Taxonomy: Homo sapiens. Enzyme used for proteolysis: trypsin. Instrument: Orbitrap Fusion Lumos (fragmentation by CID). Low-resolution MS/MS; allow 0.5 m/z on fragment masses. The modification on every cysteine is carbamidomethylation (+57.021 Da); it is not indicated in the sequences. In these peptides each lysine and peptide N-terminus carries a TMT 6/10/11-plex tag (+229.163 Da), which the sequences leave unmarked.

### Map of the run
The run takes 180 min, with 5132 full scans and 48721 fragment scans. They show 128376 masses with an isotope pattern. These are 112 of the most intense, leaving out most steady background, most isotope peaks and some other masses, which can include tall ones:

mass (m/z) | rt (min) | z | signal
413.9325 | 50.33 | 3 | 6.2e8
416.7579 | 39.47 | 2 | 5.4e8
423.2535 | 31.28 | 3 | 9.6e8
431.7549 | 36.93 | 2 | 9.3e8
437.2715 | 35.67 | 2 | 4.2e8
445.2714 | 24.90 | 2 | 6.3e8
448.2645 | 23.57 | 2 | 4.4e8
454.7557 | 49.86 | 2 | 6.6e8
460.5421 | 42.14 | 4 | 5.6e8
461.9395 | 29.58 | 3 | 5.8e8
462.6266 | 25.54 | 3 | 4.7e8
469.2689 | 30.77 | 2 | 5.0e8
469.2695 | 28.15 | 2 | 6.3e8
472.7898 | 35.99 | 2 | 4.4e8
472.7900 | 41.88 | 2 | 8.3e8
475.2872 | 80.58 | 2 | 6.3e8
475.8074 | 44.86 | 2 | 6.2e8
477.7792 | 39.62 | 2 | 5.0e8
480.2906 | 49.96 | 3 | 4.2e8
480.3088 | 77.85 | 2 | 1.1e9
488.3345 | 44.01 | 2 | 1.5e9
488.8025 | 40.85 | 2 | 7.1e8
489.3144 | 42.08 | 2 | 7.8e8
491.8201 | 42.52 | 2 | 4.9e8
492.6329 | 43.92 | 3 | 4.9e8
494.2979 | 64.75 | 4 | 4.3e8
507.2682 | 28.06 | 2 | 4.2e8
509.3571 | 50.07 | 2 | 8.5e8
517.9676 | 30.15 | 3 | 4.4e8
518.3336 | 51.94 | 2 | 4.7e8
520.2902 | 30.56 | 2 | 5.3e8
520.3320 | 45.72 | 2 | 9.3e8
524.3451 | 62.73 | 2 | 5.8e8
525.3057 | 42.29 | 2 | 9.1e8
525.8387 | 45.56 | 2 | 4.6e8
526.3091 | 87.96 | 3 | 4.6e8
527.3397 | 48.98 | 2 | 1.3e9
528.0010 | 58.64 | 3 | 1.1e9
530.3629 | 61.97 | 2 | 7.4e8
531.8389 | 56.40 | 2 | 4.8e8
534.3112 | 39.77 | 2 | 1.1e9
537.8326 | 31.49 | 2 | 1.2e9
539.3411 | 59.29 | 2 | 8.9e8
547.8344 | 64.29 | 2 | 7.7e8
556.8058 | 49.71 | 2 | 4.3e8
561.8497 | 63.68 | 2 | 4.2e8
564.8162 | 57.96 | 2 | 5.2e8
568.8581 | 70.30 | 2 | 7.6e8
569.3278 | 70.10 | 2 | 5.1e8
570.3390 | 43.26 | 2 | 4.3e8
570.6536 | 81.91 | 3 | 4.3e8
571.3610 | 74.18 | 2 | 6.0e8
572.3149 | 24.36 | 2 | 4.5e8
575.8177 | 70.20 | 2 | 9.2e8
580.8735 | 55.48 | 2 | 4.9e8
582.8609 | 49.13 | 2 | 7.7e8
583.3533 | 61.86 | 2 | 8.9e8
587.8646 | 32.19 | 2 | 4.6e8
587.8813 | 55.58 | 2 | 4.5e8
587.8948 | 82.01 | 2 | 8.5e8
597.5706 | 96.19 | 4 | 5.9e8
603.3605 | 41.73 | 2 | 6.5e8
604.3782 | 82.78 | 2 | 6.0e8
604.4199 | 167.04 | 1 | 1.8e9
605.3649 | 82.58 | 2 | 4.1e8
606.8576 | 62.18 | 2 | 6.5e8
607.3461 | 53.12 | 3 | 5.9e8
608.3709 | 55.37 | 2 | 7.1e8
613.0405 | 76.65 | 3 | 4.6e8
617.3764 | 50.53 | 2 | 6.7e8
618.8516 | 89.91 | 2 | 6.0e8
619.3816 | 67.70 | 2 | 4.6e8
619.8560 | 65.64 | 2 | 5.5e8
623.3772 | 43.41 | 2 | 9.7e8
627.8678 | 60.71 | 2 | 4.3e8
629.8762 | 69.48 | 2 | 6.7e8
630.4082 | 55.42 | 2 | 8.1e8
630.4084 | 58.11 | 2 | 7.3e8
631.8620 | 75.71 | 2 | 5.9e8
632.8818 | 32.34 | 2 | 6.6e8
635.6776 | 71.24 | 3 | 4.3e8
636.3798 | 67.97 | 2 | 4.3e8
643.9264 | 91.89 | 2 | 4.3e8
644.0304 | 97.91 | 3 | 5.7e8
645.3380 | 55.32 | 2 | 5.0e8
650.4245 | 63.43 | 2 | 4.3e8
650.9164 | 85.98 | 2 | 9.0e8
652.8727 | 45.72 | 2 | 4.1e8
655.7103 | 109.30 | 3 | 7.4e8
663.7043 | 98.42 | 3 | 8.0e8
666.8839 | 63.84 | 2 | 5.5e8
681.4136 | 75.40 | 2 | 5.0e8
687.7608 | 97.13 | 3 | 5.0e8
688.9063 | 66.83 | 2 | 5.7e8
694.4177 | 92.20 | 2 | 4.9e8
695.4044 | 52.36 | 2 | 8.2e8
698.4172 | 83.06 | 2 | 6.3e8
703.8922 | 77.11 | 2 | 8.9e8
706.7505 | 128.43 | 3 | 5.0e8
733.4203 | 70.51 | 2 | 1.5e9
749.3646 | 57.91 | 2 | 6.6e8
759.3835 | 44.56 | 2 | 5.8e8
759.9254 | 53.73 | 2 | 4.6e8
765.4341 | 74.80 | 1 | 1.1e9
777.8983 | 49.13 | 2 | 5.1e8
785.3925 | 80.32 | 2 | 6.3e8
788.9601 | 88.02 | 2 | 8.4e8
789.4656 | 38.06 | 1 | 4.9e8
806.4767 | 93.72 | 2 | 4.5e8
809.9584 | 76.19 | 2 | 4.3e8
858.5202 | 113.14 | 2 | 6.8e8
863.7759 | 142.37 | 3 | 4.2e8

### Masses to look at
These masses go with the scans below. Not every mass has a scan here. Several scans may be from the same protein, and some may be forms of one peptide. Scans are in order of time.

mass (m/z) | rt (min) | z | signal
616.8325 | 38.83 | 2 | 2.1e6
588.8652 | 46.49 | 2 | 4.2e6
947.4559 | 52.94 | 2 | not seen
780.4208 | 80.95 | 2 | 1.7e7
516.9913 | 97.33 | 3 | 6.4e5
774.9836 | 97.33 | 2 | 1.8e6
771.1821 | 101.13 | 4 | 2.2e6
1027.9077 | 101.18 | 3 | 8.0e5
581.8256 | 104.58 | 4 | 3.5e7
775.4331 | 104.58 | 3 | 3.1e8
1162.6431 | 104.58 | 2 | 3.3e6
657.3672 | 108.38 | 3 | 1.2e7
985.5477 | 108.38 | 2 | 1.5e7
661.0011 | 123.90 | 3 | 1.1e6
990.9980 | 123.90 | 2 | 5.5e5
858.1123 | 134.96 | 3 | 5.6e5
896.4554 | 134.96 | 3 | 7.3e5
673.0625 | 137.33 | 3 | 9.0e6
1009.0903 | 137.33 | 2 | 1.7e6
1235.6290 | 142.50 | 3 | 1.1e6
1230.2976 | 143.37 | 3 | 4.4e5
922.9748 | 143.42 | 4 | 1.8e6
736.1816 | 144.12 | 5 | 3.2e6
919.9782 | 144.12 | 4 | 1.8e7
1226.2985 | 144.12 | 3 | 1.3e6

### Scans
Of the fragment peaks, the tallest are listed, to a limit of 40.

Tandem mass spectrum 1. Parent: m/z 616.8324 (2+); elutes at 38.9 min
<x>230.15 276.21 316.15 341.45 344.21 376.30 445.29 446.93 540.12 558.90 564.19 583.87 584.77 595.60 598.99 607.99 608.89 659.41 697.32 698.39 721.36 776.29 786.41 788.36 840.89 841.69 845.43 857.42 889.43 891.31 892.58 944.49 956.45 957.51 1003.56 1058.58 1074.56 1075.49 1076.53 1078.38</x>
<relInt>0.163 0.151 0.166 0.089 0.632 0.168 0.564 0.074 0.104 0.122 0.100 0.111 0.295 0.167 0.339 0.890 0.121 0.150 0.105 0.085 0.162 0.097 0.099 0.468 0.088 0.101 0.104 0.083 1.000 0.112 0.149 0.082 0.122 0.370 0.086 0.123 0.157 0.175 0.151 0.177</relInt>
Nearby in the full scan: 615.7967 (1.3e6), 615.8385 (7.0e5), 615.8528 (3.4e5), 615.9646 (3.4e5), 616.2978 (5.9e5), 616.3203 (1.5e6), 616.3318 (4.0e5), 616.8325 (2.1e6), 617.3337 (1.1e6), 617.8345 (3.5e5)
Explained peaks: 316.15 = a1, 344.21 = b1, 445.29 = y4, 607.99 = parent-H2O++, 659.41 = b4, 721.36 = y6, 788.36 = b5, 845.43 = b6, 889.43 = y8, 944.49 = b7, 1058.58 = b8
Best match: NPAFEGVNR
Probability correct: 99%
Other possibilities: -
From: Rho GTPase-activating protein 29 (ARHGAP29, Q52LW3)

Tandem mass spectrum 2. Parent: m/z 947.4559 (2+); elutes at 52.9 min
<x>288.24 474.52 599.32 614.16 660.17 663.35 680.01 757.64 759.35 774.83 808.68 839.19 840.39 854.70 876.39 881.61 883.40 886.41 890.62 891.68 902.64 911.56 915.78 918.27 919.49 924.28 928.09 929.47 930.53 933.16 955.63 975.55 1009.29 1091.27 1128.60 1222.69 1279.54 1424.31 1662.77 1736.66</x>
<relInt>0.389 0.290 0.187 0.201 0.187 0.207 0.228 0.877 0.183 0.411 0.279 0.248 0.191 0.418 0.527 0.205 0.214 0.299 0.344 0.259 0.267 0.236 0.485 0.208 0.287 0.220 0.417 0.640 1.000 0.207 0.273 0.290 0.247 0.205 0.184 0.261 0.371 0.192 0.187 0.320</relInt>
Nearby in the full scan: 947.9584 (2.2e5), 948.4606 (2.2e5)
Explained peaks: 474.52 = a3, 759.35 = b6, 902.64 = b7-NH3, 918.27 = y8, 919.49 = b7, 975.55 = y9, 1222.69 = y11, 1279.54 = y12, 1662.77 = b14
Best match: GSQIGSCGTGVQWDGR
Probability correct: 90%
Other possibilities: -
From: tRNA wybutosine-synthesizing protein 4 (LCMT2, O60294)

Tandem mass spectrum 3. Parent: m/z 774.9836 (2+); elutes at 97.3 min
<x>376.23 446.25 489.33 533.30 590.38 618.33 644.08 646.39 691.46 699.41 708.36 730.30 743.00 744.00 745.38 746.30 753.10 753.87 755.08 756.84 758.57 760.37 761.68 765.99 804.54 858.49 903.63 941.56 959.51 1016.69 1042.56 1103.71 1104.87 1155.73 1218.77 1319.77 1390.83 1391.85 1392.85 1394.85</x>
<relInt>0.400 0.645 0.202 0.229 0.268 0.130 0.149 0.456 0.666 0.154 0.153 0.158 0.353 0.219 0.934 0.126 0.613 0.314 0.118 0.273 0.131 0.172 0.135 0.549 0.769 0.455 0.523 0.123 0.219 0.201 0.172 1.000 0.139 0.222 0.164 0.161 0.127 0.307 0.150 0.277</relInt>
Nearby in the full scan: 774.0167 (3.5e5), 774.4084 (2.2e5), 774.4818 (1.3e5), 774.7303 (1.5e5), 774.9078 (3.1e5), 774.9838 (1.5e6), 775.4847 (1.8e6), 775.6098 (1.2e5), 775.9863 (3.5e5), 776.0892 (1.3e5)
Explained peaks: 376.23 = y1, 446.25 = b2, 489.33 = y2, 533.30 = b3, 590.38 = y3, 618.33 = a4, 646.39 = b4, 691.46 = y4, 745.38 = b5, 746.30 = b5 13C, 765.99 = parent-H2O++, 804.54 = y5, 858.49 = b6, 903.63 = y6, 941.56 = b7-H2O, 959.51 = b7, 1016.69 = y7, 1042.56 = b8-H2O, 1103.71 = y8, 1104.87 = y8 13C, 1155.73 = b9-H2O, 1218.77 = y9
Best match: TDSLVLTTLK
Probability correct: 99%
Other possibilities: -
From: Sterol regulatory element-binding protein 2 (SREBF2, Q12772)

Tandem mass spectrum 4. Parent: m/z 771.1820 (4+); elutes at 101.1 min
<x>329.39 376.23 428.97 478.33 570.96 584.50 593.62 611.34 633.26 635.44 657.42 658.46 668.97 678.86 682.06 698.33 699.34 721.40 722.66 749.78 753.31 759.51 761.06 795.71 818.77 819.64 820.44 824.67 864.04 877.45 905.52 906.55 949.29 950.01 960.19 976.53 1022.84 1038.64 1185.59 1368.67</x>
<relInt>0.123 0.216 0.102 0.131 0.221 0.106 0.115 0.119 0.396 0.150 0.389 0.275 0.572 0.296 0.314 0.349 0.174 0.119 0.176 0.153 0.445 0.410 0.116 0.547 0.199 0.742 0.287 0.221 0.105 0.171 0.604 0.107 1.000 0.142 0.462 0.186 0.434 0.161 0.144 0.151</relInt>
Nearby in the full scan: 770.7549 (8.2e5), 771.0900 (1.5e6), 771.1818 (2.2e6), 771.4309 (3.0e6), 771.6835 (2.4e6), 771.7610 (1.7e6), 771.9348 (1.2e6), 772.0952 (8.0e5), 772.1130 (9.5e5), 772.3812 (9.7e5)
Explained peaks: 329.39 = b1, 428.97 = y5++, 478.33 = y6++, 570.96 = y8++, 611.34 = b4, 633.26 = y16+++, 635.44 = y9++, 678.86 = y10++, 682.06 = y17+++, 698.33 = b5, 699.34 = b5 13C, 722.66 = y11++, 759.51 = y4, 795.71 = y21+++ or b6, 824.67 = y22+++, 949.29 = y16++, 1022.84 = y17++, 1038.64 = b9, 1185.59 = b10
Best match: VNPASPSGVFPASVVSSEGQVPNLKR
Probability correct: 99%
Other possibilities: -
From: tRNA wybutosine-synthesizing protein 4 (LCMT2, O60294)

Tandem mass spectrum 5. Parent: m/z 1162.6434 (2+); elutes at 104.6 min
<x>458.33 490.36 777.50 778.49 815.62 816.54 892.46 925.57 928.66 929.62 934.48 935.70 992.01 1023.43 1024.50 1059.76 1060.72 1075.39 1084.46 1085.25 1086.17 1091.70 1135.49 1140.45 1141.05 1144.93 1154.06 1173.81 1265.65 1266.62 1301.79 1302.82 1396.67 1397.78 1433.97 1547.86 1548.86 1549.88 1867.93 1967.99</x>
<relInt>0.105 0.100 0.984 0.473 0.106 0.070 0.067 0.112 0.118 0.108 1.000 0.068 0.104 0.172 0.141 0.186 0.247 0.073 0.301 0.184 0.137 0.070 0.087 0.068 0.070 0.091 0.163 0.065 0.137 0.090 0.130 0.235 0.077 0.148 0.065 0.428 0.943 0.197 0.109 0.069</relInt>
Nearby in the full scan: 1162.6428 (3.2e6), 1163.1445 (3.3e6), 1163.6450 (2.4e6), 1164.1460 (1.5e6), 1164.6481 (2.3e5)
Explained peaks: 458.33 = b2, 490.36 = y2, 777.50 = y5, 778.49 = y5 13C, 815.62 = b3, 816.54 = b3 13C, 892.46 = y6, 928.66 = b4, 934.48 = y12++, 992.01 = y13++, 1023.43 = y7, 1024.50 = y7 13C, 1059.76 = b5, 1135.49 = y8-NH3, 1144.93 = a6, 1265.65 = y9, 1266.62 = y9 13C, 1301.79 = b7, 1396.67 = y10, 1547.86 = b9
Best match: IDKLMIEMDGTENK
Probability correct: 99%
Other possibilities: -
From: Alpha-enolase (ENO1, P06733)

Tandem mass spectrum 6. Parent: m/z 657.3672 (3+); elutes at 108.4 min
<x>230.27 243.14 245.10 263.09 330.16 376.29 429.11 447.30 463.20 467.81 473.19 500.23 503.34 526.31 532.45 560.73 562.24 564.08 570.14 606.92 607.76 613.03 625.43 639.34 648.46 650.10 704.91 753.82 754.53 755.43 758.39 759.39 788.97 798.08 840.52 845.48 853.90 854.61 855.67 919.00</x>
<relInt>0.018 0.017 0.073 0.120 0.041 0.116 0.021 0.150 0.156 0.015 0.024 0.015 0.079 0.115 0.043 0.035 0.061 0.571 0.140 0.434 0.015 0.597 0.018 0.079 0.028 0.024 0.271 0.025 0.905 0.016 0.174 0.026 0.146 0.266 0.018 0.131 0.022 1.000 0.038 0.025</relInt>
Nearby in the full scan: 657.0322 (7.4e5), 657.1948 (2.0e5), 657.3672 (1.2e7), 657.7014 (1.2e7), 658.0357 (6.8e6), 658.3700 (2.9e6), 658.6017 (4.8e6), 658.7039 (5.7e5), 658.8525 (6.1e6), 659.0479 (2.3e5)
Explained peaks: 245.10 = y2-H2O, 263.09 = y2, 376.29 = y3, 463.20 = y4, 562.24 = y5, 606.92 = b6++, 704.91 = b8++, 753.82 = y11++, 754.53 = b9++, 758.39 = y7, 759.39 = y7 13C, 788.97 = b10-H2O++, 798.08 = b10++, 845.48 = b11-H2O++, 854.61 = b11++, 919.00 = b12++
Best match: SFIKDYPVVSIED
Probability correct: 99%
Other possibilities: -
From: Alpha-enolase (ENO1, P06733)

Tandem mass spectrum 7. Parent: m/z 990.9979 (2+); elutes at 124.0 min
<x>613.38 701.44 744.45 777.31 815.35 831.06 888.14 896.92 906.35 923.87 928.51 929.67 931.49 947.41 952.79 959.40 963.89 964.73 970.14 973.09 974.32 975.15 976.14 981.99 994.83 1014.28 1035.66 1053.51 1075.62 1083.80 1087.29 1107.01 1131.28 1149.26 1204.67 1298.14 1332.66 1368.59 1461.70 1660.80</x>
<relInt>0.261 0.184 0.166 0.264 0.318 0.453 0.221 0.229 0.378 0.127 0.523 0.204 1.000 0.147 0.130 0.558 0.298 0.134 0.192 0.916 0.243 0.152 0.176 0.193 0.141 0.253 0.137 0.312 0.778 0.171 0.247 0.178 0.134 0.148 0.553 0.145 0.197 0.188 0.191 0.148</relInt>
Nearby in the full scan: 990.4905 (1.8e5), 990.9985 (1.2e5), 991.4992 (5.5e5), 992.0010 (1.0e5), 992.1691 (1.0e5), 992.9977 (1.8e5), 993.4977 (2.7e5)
Explained peaks: 613.38 = b4, 744.45 = b5, 777.31 = y7, 815.35 = b6, 906.35 = y8, 928.51 = b7, 929.67 = b7 13C, 981.99 = parent-H2O++, 1053.51 = y9, 1075.62 = b8, 1204.67 = b9, 1332.66 = b10, 1368.59 = y12, 1461.70 = b11, 1660.80 = b13
Best match: AQLAMALFEQEQANST
Probability correct: 99%
Other possibilities: -
From: Chondroitin sulfate glucuronyltransferase (CHPF2, Q9P2E5)

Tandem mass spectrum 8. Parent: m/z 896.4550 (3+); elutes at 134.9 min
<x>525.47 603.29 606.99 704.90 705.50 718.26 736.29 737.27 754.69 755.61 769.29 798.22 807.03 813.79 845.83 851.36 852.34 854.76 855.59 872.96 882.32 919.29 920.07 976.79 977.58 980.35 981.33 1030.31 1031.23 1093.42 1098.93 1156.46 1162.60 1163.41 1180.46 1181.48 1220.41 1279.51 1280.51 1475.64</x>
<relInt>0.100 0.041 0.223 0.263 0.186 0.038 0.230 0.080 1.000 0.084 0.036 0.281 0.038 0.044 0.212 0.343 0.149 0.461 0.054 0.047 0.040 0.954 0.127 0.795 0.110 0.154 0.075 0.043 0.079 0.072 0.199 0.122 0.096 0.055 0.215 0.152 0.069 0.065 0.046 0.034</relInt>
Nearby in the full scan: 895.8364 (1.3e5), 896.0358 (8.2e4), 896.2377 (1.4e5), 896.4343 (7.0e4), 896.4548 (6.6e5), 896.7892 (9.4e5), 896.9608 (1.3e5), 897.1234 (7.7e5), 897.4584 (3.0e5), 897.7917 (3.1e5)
Compared with scan 6, the neutral mass is about 717.26 Da heavier. Recurring here: that scan's b6++, b8++, b9++, b10++, b11++ and b12++. Shifted by that mass: scan 6's y2 to 980.35 (y8 here), y3 to 1093.42 (y9 here), y4 to 1180.46 (y10 here), y5 to 1279.51 (y11 here), y7 to 1475.64 (y13 here).
Explained peaks: 525.47 = b5++, 606.99 = b6++, 704.90 = b8++, 718.26 = y6-H2O, 736.29 = y6, 737.27 = y6 13C, 754.69 = b9++, 798.22 = b10++, 851.36 = y7, 852.34 = y7 13C, 854.76 = b11++, 919.29 = b12++, 976.79 = b13++, 980.35 = y8, 981.33 = y8 13C, 1093.42 = y9, 1098.93 = b15++, 1156.46 = b16++, 1180.46 = y10, 1181.48 = y10 13C, 1220.41 = b17++, 1279.51 = y11, 1280.51 = y11 13C, 1475.64 = y13
Best match: SFIKDYPVVSIEDPFDQDD
Probability correct: 99%
Other possibilities: -
From: Alpha-enolase (ENO1, P06733)

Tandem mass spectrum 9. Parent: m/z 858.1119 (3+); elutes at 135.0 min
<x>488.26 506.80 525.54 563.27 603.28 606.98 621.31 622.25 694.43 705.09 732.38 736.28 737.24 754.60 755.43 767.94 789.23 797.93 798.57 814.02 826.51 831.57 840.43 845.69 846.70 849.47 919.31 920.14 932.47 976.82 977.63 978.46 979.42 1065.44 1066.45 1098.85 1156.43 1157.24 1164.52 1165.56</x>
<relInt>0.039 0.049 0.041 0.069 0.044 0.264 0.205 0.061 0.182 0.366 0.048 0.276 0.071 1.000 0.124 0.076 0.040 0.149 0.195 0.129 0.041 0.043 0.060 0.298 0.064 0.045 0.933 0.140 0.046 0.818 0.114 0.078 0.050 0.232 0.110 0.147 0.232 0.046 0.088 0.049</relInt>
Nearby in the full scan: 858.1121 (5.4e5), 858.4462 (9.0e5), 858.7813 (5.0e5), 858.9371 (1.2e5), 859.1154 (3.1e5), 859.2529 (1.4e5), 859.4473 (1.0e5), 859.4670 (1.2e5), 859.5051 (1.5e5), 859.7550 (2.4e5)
Compared with scan 8, this peptide measures about 115.03 Da lighter. The two peak together, so the shorter may have broken off the longer in the ion source. Shared peaks include that scan's b6++, b8++, b9++, b10++, b12++, b13++, b15++ and b16++. Moved by the same mass: that scan's y6 to 621.31 (y5 here), y7 to 736.28 (y6 here), y10 to 1065.44 (y9 here), y11 to 1164.52 (y10 here).
Explained peaks: 525.54 = b5++, 603.28 = y5-H2O, 606.98 = b6++, 621.31 = y5, 622.25 = y5 13C, 705.09 = b8++, 736.28 = y6, 737.24 = y6 13C, 754.60 = b9++, 797.93 = b10++, 845.69 = b11-H2O++, 919.31 = b12++, 976.82 = b13++, 1065.44 = y9, 1066.45 = y9 13C, 1098.85 = b15++, 1156.43 = b16++, 1164.52 = y10, 1165.56 = y10 13C
Best match: SFIKDYPVVSIEDPFDQD
Probability correct: 99%
Other possibilities: -
From: Alpha-enolase (ENO1, P06733)

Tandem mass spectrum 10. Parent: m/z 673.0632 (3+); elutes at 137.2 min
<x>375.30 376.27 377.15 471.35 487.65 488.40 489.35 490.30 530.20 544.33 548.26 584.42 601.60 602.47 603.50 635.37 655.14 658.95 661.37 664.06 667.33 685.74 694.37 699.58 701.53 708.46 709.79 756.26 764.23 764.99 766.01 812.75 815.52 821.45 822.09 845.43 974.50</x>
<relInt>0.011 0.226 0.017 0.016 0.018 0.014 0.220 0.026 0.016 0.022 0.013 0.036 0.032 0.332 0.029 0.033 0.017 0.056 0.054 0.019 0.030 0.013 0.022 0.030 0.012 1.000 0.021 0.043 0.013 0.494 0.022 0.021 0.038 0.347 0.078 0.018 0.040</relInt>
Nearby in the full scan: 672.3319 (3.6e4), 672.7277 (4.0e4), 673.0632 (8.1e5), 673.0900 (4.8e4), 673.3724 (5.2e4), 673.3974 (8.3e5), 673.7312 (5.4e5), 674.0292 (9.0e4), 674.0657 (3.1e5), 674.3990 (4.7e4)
Explained peaks: 376.27 = y1, 377.15 = y1 13C, 489.35 = y2, 490.30 = y2 13C, 544.33 = b8++, 548.26 = b3, 584.42 = y3-H2O, 602.47 = y3, 603.50 = y3 13C, 635.37 = b4, 658.95 = b10++, 708.46 = b11++, 764.99 = b12++, 815.52 = y5, 821.45 = b13++, 845.43 = b6, 974.50 = b7
Best match: GNFSPLELDNVLLK
Probability correct: 99%
Other possibilities: -
From: Rho GTPase-activating protein 29 (ARHGAP29, Q52LW3)

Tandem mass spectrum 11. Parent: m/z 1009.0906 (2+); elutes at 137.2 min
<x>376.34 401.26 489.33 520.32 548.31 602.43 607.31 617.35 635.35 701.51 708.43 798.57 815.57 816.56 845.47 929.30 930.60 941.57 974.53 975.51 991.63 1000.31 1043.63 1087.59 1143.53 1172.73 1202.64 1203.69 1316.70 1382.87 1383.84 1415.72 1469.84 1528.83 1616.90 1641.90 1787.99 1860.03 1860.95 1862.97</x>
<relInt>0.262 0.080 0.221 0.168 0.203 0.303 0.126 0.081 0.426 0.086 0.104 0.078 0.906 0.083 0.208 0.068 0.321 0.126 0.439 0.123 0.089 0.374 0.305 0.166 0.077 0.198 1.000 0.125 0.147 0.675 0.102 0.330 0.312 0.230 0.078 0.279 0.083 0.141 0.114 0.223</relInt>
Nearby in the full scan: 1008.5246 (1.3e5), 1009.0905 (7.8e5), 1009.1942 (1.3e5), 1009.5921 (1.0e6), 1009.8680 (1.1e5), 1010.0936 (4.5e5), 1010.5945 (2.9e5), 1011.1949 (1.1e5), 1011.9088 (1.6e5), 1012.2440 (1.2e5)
The same neutral mass as scan 10, in a different charge state and at about the same time. Shared peaks include that scan's b3, b4, b6, b7, y1, y2, y3 and y5.
Explained peaks: 376.34 = y1, 401.26 = b2, 489.33 = y2, 520.32 = a3, 548.31 = b3, 602.43 = y3, 607.31 = a4, 617.35 = b4-H2O, 635.35 = b4, 701.51 = y4, 798.57 = y5-NH3, 815.57 = y5, 816.56 = y5 13C, 845.47 = b6, 930.60 = y6, 974.53 = b7, 975.51 = b7 13C, 1000.31 = parent-H2O++, 1043.63 = y7, 1087.59 = b8, 1172.73 = y8, 1202.64 = b9, 1203.69 = b9 13C, 1316.70 = b10, 1382.87 = y10, 1383.84 = y10 13C, 1415.72 = b11, 1469.84 = y11, 1528.83 = b12, 1616.90 = y12, 1641.90 = b13
Best match: GNFSPLELDNVLLK
Probability correct: 99%
Other possibilities: -
From: Rho GTPase-activating protein 29 (ARHGAP29, Q52LW3)

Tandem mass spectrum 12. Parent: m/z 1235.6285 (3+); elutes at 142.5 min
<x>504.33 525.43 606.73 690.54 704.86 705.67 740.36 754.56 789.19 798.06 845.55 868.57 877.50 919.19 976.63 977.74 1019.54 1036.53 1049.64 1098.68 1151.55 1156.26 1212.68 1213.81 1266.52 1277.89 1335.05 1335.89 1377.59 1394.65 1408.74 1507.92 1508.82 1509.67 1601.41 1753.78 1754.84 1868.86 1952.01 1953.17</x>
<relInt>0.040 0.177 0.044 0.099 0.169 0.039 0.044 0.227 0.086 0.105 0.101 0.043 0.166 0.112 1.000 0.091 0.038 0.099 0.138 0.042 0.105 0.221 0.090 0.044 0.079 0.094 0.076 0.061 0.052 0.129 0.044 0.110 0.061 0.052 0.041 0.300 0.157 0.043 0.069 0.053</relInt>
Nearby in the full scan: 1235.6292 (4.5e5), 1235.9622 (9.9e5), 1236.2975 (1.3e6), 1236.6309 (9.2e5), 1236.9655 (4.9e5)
Against scan 8, this peptide measures about 1017.52 Da heavier. The peaks in common include that scan's b6++, b8++, b9++, b10++, b12++, b13++, b15++ and b16++. Shifted by that mass: that scan's y6 to 1753.78 (y12 here), y7 to 1868.86 (y13 here).
Explained peaks: 504.33 = y2, 525.43 = b5++, 606.73 = b6++, 690.54 = y3, 704.86 = b8++, 754.56 = b9++, 789.19 = b10-H2O++, 798.06 = b10++, 845.55 = b11-H2O++, 868.57 = y12-H2O++, 877.50 = y12++, 919.19 = b12++, 976.63 = b13++, 1019.54 = y6-NH3, 1036.53 = y6, 1049.64 = b5, 1098.68 = b15++, 1151.55 = y7, 1156.26 = b16++, 1212.68 = b6, 1213.81 = b6 13C, 1266.52 = y8, 1277.89 = b18++, 1335.05 = b19++, 1394.65 = y9, 1408.74 = b8, 1507.92 = b9, 1508.82 = b9 13C, 1601.41 = b23++, 1753.78 = y12, 1754.84 = y12 13C, 1868.86 = y13, 1952.01 = b13, 1953.17 = b13 13C
Best match: SFIKDYPVVSIEDPFDQDDW[Dioxidation]GAWQK
Probability correct: 75%
Other possibilities: SFIKDYPVVSIEDPFDQDDWGAW[Dioxidation]QK (10%); anything else (15%)
The doubt is over which residue is modified.
From: Alpha-enolase (ENO1, P06733)

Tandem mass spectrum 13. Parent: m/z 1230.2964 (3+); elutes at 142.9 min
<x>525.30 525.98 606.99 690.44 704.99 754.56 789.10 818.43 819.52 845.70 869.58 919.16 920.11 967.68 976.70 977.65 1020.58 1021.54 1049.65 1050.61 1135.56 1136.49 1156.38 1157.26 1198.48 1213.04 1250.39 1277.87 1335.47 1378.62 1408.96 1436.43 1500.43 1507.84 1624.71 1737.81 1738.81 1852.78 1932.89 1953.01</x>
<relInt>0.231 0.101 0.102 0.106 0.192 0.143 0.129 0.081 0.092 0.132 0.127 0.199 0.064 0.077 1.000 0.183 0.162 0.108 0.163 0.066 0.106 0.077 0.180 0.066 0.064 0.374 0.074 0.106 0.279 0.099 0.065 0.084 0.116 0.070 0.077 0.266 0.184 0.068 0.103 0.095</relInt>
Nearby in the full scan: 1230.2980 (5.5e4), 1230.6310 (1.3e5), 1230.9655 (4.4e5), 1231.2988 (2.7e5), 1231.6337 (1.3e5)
Relative to scan 8, this peptide measures about 1001.52 Da heavier. Shared peaks include that scan's b5++, b6++, b8++, b9++, b12++, b13++ and b16++. Moved by the same mass: that scan's y6 to 1737.81 (y12 here), y7 to 1852.78 (y13 here).
Explained peaks: 525.30 = b5++, 606.99 = b6++, 690.44 = y3, 704.99 = b8++, 754.56 = b9++, 789.10 = b10-H2O++, 818.43 = y5, 845.70 = b11-H2O++, 869.58 = y12++, 919.16 = b12++, 967.68 = b13-H2O++, 976.70 = b13++, 1020.58 = y6, 1021.54 = y6 13C, 1049.65 = b5, 1050.61 = b5 13C, 1135.56 = y7, 1136.49 = y7 13C, 1156.38 = b16++, 1277.87 = b18++, 1335.47 = b19++, 1378.62 = y9, 1408.96 = b8, 1436.43 = b20++, 1500.43 = b22++, 1507.84 = b9, 1737.81 = y12, 1738.81 = y12 13C, 1852.78 = y13
Best match: SFIKDYPVVSIEDPFDQDDW[Oxidation]GAWQK
Probability correct: 90%
Other possibilities: -
From: Alpha-enolase (ENO1, P06733)

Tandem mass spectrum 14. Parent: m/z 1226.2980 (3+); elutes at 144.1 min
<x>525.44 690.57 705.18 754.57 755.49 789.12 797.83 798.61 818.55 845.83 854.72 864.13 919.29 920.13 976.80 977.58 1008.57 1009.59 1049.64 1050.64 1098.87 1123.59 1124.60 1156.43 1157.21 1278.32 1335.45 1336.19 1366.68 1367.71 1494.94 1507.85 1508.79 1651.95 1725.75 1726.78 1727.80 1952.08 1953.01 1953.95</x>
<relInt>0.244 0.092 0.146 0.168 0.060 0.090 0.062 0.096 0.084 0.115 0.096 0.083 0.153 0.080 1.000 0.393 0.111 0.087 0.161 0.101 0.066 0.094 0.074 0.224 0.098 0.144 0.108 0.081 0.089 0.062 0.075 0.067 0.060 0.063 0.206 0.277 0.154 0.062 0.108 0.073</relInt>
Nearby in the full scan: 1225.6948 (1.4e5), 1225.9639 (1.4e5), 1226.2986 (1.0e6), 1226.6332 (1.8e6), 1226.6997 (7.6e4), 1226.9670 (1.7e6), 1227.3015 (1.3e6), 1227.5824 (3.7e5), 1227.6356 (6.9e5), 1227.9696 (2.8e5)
Relative to scan 13, the neutral mass is about 12.00 Da lighter. The peaks in common include scan 13's b9, b9++, b12++, b13++, b16++, b19++, y3 and y5. Moved by the same mass: that scan's y6 to 1008.57, y7 to 1123.59, y9 to 1366.68, y12 to 1725.75.
Explained peaks: 525.44 = b5++, 690.57 = y3, 705.18 = b8++, 754.57 = b9++, 789.12 = b10-H2O++, 797.83 = b10++, 818.55 = y5, 854.72 = b11++, 919.29 = b12++, 976.80 = b13++, 1008.57 = y6, 1009.59 = y6 13C, 1049.64 = b5, 1050.64 = b5 13C, 1098.87 = b15++, 1123.59 = y7, 1124.60 = y7 13C, 1156.43 = b16++, 1335.45 = b19++, 1366.68 = y9, 1367.71 = y9 13C, 1507.85 = b9, 1508.79 = b9 13C, 1725.75 = y12, 1952.08 = b13
Best match: SFIKDYPVVSIEDPFDQDDW[Trp->Kynurenin]GAWQK
Probability correct: 85%
Other possibilities: anything else (15%)
From: Alpha-enolase (ENO1, P06733)

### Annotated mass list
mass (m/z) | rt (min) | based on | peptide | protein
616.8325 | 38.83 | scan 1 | NPAFEGVNR | ARHGAP29
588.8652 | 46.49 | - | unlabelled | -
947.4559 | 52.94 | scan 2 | GSQIGSCGTGVQWDGR | LCMT2
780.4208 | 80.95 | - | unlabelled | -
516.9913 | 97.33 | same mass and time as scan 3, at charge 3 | TDSLVLTTLK | SREBF2
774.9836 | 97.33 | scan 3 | TDSLVLTTLK | SREBF2
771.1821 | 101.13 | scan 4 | VNPASPSGVFPASVVSSEGQVPNLKR | LCMT2
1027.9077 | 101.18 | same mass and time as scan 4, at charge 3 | VNPASPSGVFPASVVSSEGQVPNLKR | LCMT2
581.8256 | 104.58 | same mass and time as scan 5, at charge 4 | IDKLMIEMDGTENK | ENO1
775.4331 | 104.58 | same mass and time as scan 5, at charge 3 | IDKLMIEMDGTENK | ENO1
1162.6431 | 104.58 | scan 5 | IDKLMIEMDGTENK | ENO1
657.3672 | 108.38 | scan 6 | SFIKDYPVVSIED | ENO1
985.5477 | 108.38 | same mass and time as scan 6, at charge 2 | SFIKDYPVVSIED | ENO1
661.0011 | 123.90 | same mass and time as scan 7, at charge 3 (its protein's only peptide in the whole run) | AQLAMALFEQEQANST | CHPF2 (rests on one peptide)
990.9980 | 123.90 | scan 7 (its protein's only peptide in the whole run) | AQLAMALFEQEQANST | CHPF2 (rests on one peptide)
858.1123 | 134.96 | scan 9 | SFIKDYPVVSIEDPFDQD | ENO1
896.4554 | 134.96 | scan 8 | SFIKDYPVVSIEDPFDQDD | ENO1
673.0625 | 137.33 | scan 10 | GNFSPLELDNVLLK | ARHGAP29
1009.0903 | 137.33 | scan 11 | GNFSPLELDNVLLK | ARHGAP29
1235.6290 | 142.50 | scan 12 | SFIKDYPVVSIEDPFDQDDW[Dioxidation]GAWQK (site uncertain) | ENO1
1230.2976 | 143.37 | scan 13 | SFIKDYPVVSIEDPFDQDDW[Oxidation]GAWQK | ENO1
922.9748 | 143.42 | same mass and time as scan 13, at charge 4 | SFIKDYPVVSIEDPFDQDDW[Oxidation]GAWQK | ENO1
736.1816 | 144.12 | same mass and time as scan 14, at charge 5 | SFIKDYPVVSIEDPFDQDDW[Trp->Kynurenin]GAWQK | ENO1
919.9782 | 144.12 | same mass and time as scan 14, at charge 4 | SFIKDYPVVSIEDPFDQDDW[Trp->Kynurenin]GAWQK | ENO1
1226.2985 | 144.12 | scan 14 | SFIKDYPVVSIEDPFDQDDW[Trp->Kynurenin]GAWQK | ENO1

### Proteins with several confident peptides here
- Scans 1, 10 and 11: 2 peptides of Rho GTPase-activating protein 29 (ARHGAP29, Q52LW3). These scans cover residues 187-200 and 1050-1058 of its 1261 residues.
- Scans 2 and 4: 2 peptides of tRNA wybutosine-synthesizing protein 4 (LCMT2, O60294). These scans cover residues 332-357 and 402-417 of its 686 residues.
- Scans 5, 6, 8, 9, 12, 13 and 14: 5 peptides of Alpha-enolase (ENO1, P06733). These scans cover residues 90-103 and 282-306 of its 434 residues.